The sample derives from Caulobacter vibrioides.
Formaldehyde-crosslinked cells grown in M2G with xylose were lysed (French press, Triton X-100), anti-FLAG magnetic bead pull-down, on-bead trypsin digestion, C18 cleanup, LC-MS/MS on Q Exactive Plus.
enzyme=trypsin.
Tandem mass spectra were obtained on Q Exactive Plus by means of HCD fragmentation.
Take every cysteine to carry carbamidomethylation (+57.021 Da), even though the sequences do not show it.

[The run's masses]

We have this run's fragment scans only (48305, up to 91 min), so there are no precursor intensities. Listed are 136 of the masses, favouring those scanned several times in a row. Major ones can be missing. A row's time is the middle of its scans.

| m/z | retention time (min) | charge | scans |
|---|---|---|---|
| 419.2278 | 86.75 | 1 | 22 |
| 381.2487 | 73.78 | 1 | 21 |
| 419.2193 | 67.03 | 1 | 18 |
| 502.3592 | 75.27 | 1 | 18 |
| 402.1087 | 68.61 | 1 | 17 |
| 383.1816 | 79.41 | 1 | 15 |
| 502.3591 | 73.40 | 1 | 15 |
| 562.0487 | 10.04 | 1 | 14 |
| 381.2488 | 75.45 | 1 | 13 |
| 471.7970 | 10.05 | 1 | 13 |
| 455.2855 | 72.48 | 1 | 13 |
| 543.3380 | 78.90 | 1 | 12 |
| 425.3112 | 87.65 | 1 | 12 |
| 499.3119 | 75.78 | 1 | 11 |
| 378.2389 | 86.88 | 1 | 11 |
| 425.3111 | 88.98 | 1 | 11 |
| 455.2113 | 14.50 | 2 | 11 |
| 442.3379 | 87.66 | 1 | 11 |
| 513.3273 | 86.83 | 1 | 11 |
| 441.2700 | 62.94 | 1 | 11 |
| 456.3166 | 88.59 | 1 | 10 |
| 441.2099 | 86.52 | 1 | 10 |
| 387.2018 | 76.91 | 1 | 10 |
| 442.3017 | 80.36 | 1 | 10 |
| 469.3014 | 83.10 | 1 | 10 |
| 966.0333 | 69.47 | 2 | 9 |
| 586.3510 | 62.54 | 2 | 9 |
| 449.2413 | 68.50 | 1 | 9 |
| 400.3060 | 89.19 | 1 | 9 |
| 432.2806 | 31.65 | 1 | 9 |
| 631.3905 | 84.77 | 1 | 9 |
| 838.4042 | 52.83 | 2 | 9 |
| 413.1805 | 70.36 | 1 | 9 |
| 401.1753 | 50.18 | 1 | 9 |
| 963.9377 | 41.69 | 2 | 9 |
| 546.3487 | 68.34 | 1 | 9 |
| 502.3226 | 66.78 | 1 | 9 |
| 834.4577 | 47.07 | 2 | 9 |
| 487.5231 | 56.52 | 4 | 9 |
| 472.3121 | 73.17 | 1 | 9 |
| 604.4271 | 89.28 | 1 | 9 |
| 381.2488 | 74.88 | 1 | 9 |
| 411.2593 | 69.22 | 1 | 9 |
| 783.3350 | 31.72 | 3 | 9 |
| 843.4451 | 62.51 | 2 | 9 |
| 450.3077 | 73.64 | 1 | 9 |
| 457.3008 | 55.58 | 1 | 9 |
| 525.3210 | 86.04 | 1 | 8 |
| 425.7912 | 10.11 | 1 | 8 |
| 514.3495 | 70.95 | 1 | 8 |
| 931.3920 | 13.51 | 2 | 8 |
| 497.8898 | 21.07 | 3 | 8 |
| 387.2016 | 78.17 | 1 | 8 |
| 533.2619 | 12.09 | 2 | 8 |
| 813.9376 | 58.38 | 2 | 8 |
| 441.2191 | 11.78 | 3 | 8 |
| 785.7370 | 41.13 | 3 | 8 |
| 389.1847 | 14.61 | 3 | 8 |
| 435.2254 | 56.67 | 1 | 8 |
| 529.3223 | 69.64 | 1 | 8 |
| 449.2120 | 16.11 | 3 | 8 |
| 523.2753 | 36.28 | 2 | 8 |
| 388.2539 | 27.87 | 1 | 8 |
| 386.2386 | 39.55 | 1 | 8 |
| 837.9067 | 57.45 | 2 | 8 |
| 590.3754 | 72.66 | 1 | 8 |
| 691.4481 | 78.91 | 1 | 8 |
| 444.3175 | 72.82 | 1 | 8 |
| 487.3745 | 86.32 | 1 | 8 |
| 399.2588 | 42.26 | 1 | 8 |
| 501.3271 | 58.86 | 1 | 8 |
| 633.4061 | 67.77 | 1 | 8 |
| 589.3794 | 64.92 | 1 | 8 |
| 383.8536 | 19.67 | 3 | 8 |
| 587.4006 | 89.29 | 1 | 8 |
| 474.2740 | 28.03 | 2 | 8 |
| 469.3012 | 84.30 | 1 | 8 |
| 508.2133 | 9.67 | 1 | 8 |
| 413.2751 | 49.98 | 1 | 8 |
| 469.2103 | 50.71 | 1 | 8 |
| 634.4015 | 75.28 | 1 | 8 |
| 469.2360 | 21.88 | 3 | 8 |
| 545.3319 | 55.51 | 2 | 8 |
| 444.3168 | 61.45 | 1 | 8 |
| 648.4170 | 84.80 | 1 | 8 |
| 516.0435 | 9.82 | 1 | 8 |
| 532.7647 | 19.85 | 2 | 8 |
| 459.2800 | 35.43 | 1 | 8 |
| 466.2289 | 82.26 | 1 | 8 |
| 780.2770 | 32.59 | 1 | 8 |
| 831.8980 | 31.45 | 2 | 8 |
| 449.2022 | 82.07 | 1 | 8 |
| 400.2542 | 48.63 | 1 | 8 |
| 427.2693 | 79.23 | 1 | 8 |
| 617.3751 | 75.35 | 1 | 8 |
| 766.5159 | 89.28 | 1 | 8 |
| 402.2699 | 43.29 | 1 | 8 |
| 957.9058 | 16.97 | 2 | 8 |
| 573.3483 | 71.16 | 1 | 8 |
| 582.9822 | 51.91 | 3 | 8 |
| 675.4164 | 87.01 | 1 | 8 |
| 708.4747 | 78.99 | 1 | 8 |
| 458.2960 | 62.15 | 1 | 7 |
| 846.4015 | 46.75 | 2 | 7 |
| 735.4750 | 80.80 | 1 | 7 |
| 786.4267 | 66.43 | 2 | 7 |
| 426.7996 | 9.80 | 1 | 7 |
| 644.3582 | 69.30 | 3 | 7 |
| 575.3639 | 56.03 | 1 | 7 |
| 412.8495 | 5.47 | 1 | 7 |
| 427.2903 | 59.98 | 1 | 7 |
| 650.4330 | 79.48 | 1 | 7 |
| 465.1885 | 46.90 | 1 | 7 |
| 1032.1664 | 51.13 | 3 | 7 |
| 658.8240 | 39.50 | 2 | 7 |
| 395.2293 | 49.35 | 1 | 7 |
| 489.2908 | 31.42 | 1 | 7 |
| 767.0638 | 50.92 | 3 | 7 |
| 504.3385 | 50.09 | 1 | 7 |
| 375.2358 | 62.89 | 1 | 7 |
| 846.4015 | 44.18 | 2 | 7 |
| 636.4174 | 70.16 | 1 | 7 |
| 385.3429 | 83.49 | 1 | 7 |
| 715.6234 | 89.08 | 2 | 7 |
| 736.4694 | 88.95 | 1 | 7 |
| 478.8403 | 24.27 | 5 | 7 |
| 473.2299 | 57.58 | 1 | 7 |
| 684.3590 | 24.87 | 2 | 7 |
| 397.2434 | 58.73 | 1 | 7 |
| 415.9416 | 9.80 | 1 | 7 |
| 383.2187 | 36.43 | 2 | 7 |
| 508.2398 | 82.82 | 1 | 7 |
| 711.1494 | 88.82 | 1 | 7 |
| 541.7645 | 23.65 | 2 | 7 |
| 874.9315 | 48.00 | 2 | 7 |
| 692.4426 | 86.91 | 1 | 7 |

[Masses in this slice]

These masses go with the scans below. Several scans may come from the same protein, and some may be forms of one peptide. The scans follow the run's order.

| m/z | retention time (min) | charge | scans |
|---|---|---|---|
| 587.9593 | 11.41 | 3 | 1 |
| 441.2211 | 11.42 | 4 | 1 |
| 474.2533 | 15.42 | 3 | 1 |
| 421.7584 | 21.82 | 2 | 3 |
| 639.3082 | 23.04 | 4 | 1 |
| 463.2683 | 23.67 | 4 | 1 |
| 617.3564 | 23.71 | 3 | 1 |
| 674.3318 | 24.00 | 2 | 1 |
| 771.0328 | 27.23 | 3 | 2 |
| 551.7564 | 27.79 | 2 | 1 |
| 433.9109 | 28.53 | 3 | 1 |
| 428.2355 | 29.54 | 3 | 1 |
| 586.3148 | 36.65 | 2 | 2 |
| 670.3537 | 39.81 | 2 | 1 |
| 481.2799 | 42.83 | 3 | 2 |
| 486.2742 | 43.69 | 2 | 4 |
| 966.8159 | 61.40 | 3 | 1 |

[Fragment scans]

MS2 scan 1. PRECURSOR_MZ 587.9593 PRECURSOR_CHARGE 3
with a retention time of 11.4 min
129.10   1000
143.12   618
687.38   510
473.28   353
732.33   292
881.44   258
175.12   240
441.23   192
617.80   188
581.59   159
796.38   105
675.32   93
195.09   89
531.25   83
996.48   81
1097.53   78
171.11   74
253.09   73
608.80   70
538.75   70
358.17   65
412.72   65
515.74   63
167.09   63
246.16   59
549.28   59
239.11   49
Possible sequences: {"GLKNDHTDGHVDNLAR": "99%"}
Peak labels: {"175.12": "y1", "246.16": "y2", "473.28": "y4", "687.38": "y6", "412.72": "y7(2+)", "881.44": "y8", "441.23": "y8(2+)", "996.48": "y9", "1097.53": "y10", "549.28": "y10(2+)", "617.80": "y11(2+)", "675.32": "y12(2+)", "732.33": "y13(2+)", "796.38": "y14(2+)", "531.25": "y14(3+)", "171.11": "b2", "608.80": "y11-H2O(2+)", "143.12": "a2", "167.09": "internal-GH-CO", "195.09": "internal-GH", "239.11": "internal-HT", "253.09": "internal-DH", "358.17": "internal-KND"}

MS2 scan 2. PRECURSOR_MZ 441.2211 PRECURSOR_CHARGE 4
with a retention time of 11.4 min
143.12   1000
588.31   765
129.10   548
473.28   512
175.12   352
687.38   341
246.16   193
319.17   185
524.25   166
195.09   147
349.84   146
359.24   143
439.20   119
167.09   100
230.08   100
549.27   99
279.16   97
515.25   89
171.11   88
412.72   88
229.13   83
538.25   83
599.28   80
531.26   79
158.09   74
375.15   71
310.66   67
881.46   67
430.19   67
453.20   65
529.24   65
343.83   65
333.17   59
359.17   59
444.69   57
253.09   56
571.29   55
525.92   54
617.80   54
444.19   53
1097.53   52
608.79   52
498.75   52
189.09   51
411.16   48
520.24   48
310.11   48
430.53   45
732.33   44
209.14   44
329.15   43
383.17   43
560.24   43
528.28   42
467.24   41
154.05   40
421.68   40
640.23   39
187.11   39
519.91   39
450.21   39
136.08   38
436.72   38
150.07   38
Same neutral mass as scan 1, at another charge and at about the same time. The peaks in common include that scan's y6, y7(2+), y8, y10, y10(2+), y11(2+), y13(2+) and y14(3+).
Possible sequences: {"GLKNDHTDGHVDNLAR": "99%"}
Peak labels: {"175.12": "y1", "246.16": "y2", "359.24": "y3", "473.28": "y4", "588.31": "y5", "687.38": "y6", "412.72": "y7(2+)", "881.46": "y8", "498.75": "y9(2+)", "1097.53": "y10", "549.27": "y10(2+)", "617.80": "y11(2+)", "732.33": "y13(2+)", "531.26": "y14(3+)", "171.11": "b2", "528.28": "b5", "333.17": "b6(2+)", "538.25": "b10(2+)", "359.17": "b10(3+)", "430.53": "b12(3+)", "158.09": "y1-NH3", "229.13": "y2-NH3", "571.29": "y5-NH3", "608.79": "y11-H2O(2+)", "529.24": "b10-H2O(2+)", "143.12": "a2", "436.72": "prec-H2O(4+)", "167.09": "internal-GH-CO", "195.09": "internal-GH", "230.08": "internal-ND", "253.09": "internal-DH", "310.11": "internal-DGH", "329.15": "internal-VDN", "411.16": "internal-HTDG"}

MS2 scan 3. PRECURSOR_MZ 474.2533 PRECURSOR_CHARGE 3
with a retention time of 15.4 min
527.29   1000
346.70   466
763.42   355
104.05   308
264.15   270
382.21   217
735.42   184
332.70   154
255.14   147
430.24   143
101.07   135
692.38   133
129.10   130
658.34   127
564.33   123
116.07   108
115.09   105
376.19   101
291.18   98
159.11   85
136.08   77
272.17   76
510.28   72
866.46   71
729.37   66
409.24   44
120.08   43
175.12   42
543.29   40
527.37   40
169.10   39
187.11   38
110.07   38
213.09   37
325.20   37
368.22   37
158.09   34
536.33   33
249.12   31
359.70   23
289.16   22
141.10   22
Possible sequences: {"PARPAAQAMPSAPR": "90%"}
Peak labels: {"175.12": "y1", "272.17": "y2", "430.24": "y4", "527.29": "y5", "264.15": "y5(2+)", "658.34": "y6", "729.37": "y7", "169.10": "b2", "325.20": "b3", "564.33": "b6", "692.38": "b7", "346.70": "b7(2+)", "763.42": "b8", "382.21": "b8(2+)", "158.09": "y1-NH3", "255.14": "y2-NH3", "141.10": "a2", "735.42": "a8", "101.07": "immonium Q", "104.05": "immonium M"}

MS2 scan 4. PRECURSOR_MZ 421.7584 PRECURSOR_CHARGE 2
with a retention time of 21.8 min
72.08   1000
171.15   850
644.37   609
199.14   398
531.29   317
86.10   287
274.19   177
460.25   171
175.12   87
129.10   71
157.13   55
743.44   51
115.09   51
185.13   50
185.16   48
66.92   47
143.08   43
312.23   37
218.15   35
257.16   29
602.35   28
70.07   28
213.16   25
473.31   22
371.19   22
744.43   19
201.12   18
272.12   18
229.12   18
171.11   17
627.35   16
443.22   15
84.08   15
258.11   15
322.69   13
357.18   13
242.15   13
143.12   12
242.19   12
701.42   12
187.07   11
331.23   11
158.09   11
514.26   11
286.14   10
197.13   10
Possible sequences: {"VVLAGEVR": "99%"}
Peak labels: {"175.12": "y1", "274.19": "y2", "460.25": "y4", "531.29": "y5", "644.37": "y6", "322.69": "y6(2+)", "743.44": "y7", "199.14": "b2", "312.23": "b3", "158.09": "y1-NH3", "257.16": "y2-NH3", "443.22": "y4-NH3", "514.26": "y5-NH3", "627.35": "y6-NH3", "171.15": "a2", "157.13": "internal-LA-CO", "185.13": "internal-LA", "185.16": "internal-VL-CO", "187.07": "internal-GE", "201.12": "internal-EV-CO", "213.16": "internal-VL", "229.12": "internal-EV", "242.15": "internal-LAG", "258.11": "internal-AGE", "286.14": "internal-GEV", "357.18": "internal-AGEV", "371.19": "internal-LAGE", "72.08": "immonium V", "86.10": "immonium L/I"}

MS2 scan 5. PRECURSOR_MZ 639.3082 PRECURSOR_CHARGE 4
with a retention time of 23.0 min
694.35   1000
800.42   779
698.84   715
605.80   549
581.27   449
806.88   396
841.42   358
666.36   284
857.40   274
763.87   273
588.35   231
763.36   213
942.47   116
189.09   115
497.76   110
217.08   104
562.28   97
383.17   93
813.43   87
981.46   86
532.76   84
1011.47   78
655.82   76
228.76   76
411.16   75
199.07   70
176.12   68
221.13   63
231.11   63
Possible sequences: {"SRSSYIFTSESVSEGHPDKVADR": "99%"}
Peak labels: {"588.35": "y5", "800.42": "y7", "497.76": "y9(2+)", "562.28": "y10(2+)", "605.80": "y11(2+)", "698.84": "y13(2+)", "763.36": "y14(2+)", "806.88": "y15(2+)", "857.40": "y16(2+)", "581.27": "b5", "694.35": "b6", "841.42": "b7", "942.47": "b8", "1011.47": "b9-H2O", "666.36": "a6", "813.43": "a7", "189.09": "internal-TS", "199.07": "internal-SE-H2O", "217.08": "internal-SE", "411.16": "internal-SEGH", "763.87": "y14(2+)+i"}

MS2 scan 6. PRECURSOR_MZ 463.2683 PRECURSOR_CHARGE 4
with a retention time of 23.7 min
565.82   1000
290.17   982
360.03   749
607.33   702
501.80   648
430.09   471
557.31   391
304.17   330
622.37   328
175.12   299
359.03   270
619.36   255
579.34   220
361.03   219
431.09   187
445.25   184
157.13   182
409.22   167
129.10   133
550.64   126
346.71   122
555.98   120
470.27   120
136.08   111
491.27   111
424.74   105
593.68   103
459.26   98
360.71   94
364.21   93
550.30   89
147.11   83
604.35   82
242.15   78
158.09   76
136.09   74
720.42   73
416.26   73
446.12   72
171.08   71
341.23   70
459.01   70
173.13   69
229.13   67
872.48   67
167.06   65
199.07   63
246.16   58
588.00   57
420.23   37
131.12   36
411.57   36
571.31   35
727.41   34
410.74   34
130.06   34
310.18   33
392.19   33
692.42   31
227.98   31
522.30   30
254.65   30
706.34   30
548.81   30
Possible sequences: {"AIREHLQLNRPIYAR": "99%"}
Peak labels: {"175.12": "y1", "246.16": "y2", "409.22": "y3", "522.30": "y4", "619.36": "y5", "310.18": "y5(2+)", "445.25": "y7(2+)", "501.80": "y8(2+)", "565.82": "y9(2+)", "622.37": "y10(2+)", "555.98": "y13(3+)", "593.68": "y14(3+)", "341.23": "b3", "470.27": "b4", "607.33": "b5", "304.17": "b5(2+)", "720.42": "b6", "360.71": "b6(2+)", "424.74": "b7(2+)", "158.09": "y1-NH3", "229.13": "y2-NH3", "392.19": "y3-NH3", "872.48": "y7-NH3", "557.31": "y9-NH3(2+)", "157.13": "a2", "579.34": "a5", "692.42": "a6", "459.01": "prec-NH3(4+)", "242.15": "internal-LQ", "136.08": "immonium Y", "459.26": "prec-NH3(4+)+i"}

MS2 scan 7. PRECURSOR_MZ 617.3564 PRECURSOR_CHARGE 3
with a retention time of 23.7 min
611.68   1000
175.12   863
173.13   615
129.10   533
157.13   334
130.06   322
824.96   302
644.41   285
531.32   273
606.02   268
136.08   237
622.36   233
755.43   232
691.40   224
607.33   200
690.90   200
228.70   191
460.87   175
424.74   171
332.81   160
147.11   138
Same neutral mass as scan 6, at another charge and at about the same time. The peaks in common include scan 6's b5, b7(2+), y1 and y10(2+).
Possible sequences: {"AIREHLQLNRPIYAR": "90%"}
Peak labels: {"175.12": "y1", "622.36": "y10(2+)", "690.90": "y11(2+)", "607.33": "b5", "424.74": "b7(2+)", "824.96": "y13-NH3(2+)", "157.13": "a2", "611.68": "prec-NH3(3+)", "136.08": "immonium Y", "691.40": "y11(2+)+i"}

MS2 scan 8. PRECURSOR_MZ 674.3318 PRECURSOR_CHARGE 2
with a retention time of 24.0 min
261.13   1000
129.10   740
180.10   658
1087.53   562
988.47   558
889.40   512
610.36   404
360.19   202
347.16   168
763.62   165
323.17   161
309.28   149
Possible sequences: {"LM(+15.99)VVGDEAEAAAR": "90%"}
Peak labels: {"889.40": "y9", "988.47": "y10", "1087.53": "y11", "261.13": "b2", "360.19": "b3"}

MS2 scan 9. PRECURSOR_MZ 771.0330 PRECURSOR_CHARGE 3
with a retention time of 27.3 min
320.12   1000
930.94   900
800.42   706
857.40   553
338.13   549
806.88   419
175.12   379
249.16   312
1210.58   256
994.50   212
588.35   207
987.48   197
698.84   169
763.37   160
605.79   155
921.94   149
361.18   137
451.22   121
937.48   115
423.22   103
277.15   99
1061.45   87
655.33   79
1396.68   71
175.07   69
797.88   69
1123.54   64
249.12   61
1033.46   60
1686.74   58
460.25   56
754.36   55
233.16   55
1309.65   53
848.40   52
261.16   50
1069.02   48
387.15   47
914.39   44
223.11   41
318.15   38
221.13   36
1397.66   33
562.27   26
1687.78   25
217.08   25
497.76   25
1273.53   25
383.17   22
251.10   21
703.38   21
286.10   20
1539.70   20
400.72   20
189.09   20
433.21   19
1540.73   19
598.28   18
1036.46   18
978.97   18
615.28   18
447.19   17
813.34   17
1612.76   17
Relative to scan 5, this peptide measures about 243.13 Da lighter. Recurring here: that scan's y7, y9(2+), y10(2+), y11(2+), y13(2+), y14(2+), y15(2+) and y16(2+). Moved by the same mass: that scan's b5 to 338.13 (b3 here), b6 to 451.22 (b4 here), b7 to 598.28 (b5 here).
Possible sequences: {"SSYIFTSESVSEGHPDKVADR": "99%"}
Peak labels: {"175.12": "y1", "361.18": "y3", "460.25": "y4", "588.35": "y5", "703.38": "y6", "800.42": "y7", "400.72": "y7(2+)", "937.48": "y8", "994.50": "y9", "497.76": "y9(2+)", "1123.54": "y10", "562.27": "y10(2+)", "1210.58": "y11", "605.79": "y11(2+)", "1309.65": "y12", "655.33": "y12(2+)", "1396.68": "y13", "698.84": "y13(2+)", "763.37": "y14(2+)", "1612.76": "y15", "806.88": "y15(2+)", "857.40": "y16(2+)", "930.94": "y17(2+)", "987.48": "y18(2+)", "1069.02": "y19(2+)", "175.07": "b2", "338.13": "b3", "451.22": "b4", "598.28": "b5", "754.36": "y14-H2O(2+)", "797.88": "y15-H2O(2+)", "848.40": "y16-H2O(2+)", "921.94": "y17-H2O(2+)", "978.97": "y18-NH3(2+)", "320.12": "b3-H2O", "433.21": "b4-H2O", "423.22": "a4", "189.09": "internal-TS", "217.08": "internal-SE", "221.13": "internal-FT-CO", "223.11": "internal-SY-CO", "233.16": "internal-IF-CO", "249.12": "internal-FT", "249.16": "internal-YI-CO", "251.10": "internal-SY", "261.16": "internal-IF", "277.15": "internal-YI"}

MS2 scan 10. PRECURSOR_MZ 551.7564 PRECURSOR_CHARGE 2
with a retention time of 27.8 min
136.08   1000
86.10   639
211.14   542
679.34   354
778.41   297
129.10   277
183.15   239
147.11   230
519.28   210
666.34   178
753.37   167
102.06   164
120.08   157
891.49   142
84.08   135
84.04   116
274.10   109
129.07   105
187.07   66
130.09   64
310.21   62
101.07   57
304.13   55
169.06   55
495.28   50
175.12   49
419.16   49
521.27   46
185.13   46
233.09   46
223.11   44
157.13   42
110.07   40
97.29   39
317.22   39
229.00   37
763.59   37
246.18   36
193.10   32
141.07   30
Possible sequences: {"EGYSFSDAVK": "99%"}
Peak labels: {"147.11": "y1", "246.18": "y2", "317.22": "y3", "519.28": "y5", "666.34": "y6", "753.37": "y7", "187.07": "b2", "129.10": "y1-H2O", "130.09": "y1-NH3", "169.06": "b2-H2O", "419.16": "b4-H2O", "102.06": "a1", "274.10": "internal-SDA", "84.04": "immonium E-H2O", "84.08": "immonium K-NH3", "120.08": "immonium F", "136.08": "immonium Y"}

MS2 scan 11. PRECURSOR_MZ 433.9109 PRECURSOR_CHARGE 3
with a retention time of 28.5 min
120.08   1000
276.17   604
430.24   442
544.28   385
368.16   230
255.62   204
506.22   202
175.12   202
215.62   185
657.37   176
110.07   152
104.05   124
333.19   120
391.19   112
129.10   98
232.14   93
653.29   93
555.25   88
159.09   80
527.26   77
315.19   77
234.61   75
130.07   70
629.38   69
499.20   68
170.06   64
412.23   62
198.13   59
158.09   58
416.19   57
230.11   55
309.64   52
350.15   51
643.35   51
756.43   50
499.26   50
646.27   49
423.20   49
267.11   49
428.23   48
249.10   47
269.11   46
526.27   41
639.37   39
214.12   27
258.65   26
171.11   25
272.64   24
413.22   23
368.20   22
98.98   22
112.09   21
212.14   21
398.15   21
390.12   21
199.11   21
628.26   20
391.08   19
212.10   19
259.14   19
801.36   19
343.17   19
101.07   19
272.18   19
Possible sequences: {"KTQWLVNPTGR": "99%"}
Peak labels: {"175.12": "y1", "232.14": "y2", "333.19": "y3", "430.24": "y4", "215.62": "y4(2+)", "643.35": "y6", "544.28": "b4", "272.64": "b4(2+)", "657.37": "b5", "756.43": "b6", "158.09": "y1-NH3", "412.23": "y4-H2O", "413.22": "y4-NH3", "212.14": "b2-H2O", "526.27": "b4-H2O", "527.26": "b4-NH3", "639.37": "b5-H2O", "629.38": "a5", "428.23": "prec-NH3(3+)", "416.19": "internal-TQW", "101.07": "immonium Q", "112.09": "immonium R-NH3", "159.09": "immonium W"}
Likely interfering peptide: TEHMFFDDTR/3 at m/z 433.52, with y2 276.17, b3 368.16, y3 391.19, b4 499.20, y4 506.22, b5 646.27, y5 653.29

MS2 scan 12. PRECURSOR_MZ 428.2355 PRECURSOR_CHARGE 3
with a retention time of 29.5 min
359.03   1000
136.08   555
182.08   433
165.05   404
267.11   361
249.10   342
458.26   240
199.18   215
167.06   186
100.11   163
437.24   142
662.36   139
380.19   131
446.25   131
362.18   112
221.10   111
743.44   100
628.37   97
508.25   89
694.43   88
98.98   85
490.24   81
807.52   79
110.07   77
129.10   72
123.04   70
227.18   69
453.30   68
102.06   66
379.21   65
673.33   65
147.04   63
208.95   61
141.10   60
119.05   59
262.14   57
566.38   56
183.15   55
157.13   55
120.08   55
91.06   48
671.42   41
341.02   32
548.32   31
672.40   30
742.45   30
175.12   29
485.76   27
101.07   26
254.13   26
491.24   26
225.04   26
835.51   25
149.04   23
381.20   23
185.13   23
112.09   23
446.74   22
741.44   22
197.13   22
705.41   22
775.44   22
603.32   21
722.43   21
Possible sequences: {"EHLQLNRPIY": "99%"}
Peak labels: {"182.08": "y1", "548.32": "y4", "662.36": "y5", "775.44": "y6", "267.11": "b2", "380.19": "b3", "508.25": "b4", "446.25": "b7(2+)", "249.10": "b2-H2O", "362.18": "b3-H2O", "490.24": "b4-H2O", "603.32": "b5-H2O", "437.24": "b7-H2O(2+)", "485.76": "b8-H2O(2+)", "102.06": "a1", "379.21": "internal-HLQ", "101.07": "immonium Q", "110.07": "immonium H", "112.09": "immonium R-NH3", "136.08": "immonium Y"}

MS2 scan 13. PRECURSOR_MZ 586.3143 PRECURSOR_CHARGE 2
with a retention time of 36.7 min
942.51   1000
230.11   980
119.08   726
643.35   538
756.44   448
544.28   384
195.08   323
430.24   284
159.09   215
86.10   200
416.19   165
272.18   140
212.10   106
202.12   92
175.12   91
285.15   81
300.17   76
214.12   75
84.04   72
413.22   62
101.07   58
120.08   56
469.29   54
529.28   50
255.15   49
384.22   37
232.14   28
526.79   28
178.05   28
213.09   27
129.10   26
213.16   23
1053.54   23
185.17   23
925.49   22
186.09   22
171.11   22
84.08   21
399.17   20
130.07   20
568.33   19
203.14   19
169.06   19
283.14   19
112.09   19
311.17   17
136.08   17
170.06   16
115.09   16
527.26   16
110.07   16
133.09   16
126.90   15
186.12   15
Relative to scan 11, the neutral mass is about 128.10 Da lighter. The peaks in common include scan 11's y1, y2, y4 and y6. Shifted by that mass: that scan's b4 to 416.19 (b3 here), b5 to 529.28 (b4 here).
Possible sequences: {"TQWLVNPTGR": "99%"}
Peak labels: {"175.12": "y1", "232.14": "y2", "430.24": "y4", "544.28": "y5", "643.35": "y6", "756.44": "y7", "942.51": "y8", "230.11": "b2", "416.19": "b3", "529.28": "b4", "413.22": "y4-NH3", "527.26": "y5-NH3", "925.49": "y8-NH3", "1053.54": "y9-NH3", "526.79": "y9-H2O(2+)", "212.10": "b2-H2O", "213.09": "b2-NH3", "399.17": "b3-NH3", "202.12": "a2", "185.17": "internal-LV-CO", "186.12": "internal-VN-CO", "213.16": "internal-LV", "214.12": "internal-VN", "272.18": "internal-WL-CO", "300.17": "internal-WL", "311.17": "internal-VNP", "84.04": "immonium Q-NH3", "86.10": "immonium L/I", "101.07": "immonium Q", "112.09": "immonium R-NH3", "159.09": "immonium W"}

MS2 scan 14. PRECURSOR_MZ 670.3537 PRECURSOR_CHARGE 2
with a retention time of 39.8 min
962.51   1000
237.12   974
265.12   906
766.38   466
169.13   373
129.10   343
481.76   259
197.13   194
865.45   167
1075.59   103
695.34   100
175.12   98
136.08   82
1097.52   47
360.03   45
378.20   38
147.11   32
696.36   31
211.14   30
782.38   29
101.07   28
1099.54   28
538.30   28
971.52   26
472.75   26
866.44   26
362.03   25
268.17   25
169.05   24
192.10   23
Possible sequences: {"TYLPVASNTAFR": "99%"}
Peak labels: {"175.12": "y1", "695.34": "y6", "766.38": "y7", "865.45": "y8", "962.51": "y9", "481.76": "y9(2+)", "1075.59": "y10", "538.30": "y10(2+)", "265.12": "b2", "378.20": "b3", "472.75": "y9-H2O(2+)", "237.12": "a2", "169.13": "internal-PV-CO", "197.13": "internal-PV", "211.14": "internal-LP", "268.17": "internal-PVA", "136.08": "immonium Y"}

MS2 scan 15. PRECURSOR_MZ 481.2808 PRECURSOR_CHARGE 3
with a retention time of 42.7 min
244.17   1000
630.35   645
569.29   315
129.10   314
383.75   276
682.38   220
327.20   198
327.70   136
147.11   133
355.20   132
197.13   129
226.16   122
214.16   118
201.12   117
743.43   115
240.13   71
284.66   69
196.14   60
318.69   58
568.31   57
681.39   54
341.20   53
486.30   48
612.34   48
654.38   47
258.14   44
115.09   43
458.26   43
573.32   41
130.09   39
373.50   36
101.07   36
Possible sequences: {"QLTKDILGSLEPK": "99%"}
Peak labels: {"147.11": "y1", "244.17": "y2", "486.30": "y4", "573.32": "y5", "630.35": "y6", "743.43": "y7", "129.10": "y1-H2O", "130.09": "y1-NH3", "226.16": "y2-H2O", "355.20": "y3-H2O", "612.34": "y6-H2O", "568.31": "b5-H2O", "569.29": "b5-NH3", "284.66": "b5-H2O(2+)", "681.39": "b6-H2O", "682.38": "b6-NH3", "341.20": "b6-H2O(2+)", "101.07": "a1", "214.16": "a2", "201.12": "internal-SL", "240.13": "internal-LGS-H2O", "258.14": "internal-LGS"}

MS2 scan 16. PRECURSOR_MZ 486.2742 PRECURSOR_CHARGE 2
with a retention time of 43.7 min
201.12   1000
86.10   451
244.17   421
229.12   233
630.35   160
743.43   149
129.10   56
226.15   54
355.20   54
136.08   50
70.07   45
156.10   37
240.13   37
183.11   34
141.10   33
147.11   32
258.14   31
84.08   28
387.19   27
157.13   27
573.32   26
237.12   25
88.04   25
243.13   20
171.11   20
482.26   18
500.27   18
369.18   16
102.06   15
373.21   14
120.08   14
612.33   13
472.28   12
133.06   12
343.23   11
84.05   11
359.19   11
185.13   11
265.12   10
Against scan 15, the neutral mass is about 470.29 Da lighter. Shared peaks include scan 15's y1, y2, y5, y6 and y7.
Possible sequences: {"DILGSLEPK": "99%"}
Peak labels: {"147.11": "y1", "244.17": "y2", "373.21": "y3", "573.32": "y5", "630.35": "y6", "743.43": "y7", "229.12": "b2", "129.10": "y1-H2O", "226.15": "y2-H2O", "355.20": "y3-H2O", "612.33": "y6-H2O", "88.04": "a1", "201.12": "a2", "171.11": "internal-LG", "240.13": "internal-LGS-H2O", "243.13": "internal-LE", "258.14": "internal-LGS", "387.19": "internal-GSLE", "70.07": "immonium P", "84.05": "immonium E-H2O", "84.08": "immonium K-NH3", "86.10": "immonium L/I", "102.06": "immonium E"}

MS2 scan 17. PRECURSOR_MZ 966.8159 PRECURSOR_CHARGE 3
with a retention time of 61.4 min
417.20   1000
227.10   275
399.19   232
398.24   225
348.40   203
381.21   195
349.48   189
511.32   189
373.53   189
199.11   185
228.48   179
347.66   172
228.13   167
Possible sequences: {"QVIGLPSTAILTGGGSFHCISQQEPETA": "60%", "anything else": "40%"}
Peak labels: {"417.20": "y4", "228.13": "b2", "398.24": "b4", "511.32": "b5", "399.19": "y4-H2O", "381.21": "b4-NH3", "199.11": "internal-EP-CO", "227.10": "internal-EP"}

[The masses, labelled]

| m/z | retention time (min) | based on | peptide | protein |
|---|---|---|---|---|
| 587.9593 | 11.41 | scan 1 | GLKNDHTDGHVDNLAR | Porphyromonas-type peptidyl-arginine deiminase (A0A0H3C5E1) |
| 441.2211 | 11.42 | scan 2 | GLKNDHTDGHVDNLAR | Porphyromonas-type peptidyl-arginine deiminase (A0A0H3C5E1) |
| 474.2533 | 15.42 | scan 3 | PARPAAQAMPSAPR | - |
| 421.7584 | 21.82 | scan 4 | VVLAGEVR | metK |
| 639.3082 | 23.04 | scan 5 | SRSSYIFTSESVSEGHPDKVADR | metK |
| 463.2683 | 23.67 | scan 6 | AIREHLQLNRPIYAR | metK |
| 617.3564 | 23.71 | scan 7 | AIREHLQLNRPIYAR | metK |
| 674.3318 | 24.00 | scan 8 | LM(+15.99)VVGDEAEAAAR | Porphyromonas-type peptidyl-arginine deiminase (A0A0H3C5E1) |
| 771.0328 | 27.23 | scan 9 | SSYIFTSESVSEGHPDKVADR | metK |
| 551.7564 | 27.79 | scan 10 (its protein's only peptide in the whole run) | EGYSFSDAVK | Cytochrome c (A0A0H3C7Q4) (rests on one peptide) |
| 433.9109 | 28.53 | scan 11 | KTQWLVNPTGR | metK |
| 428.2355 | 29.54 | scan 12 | EHLQLNRPIY | metK |
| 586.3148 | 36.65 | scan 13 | TQWLVNPTGR | metK |
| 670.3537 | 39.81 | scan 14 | TYLPVASNTAFR | OAR protein (A0A0H3C6X0) |
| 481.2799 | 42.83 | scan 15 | QLTKDILGSLEPK | metK |
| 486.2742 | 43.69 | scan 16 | DILGSLEPK | metK |
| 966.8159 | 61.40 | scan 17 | QVIGLPSTAILTGGGSFHCISQQEPETA (uncertain) | Porphyromonas-type peptidyl-arginine deiminase (A0A0H3C5E1), if the peptide is right |

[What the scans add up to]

- Scans 1, 2 and 8: 2 peptides of Porphyromonas-type peptidyl-arginine deiminase (CCNA_00211, A0A0H3C5E1). These scans cover residues 54-66 and 194-209 of its 335 residues. Scan 17 may belong here too.
- Scans 4, 5, 6, 7, 9, 11, 12, 13, 15 and 16: 9 peptides of Methionine adenosyltransferase (metK, A0A0H3C5U2). These scans cover residues 2-24, 53-60, 73-85, 240-250 and 361-375 of its 407 residues.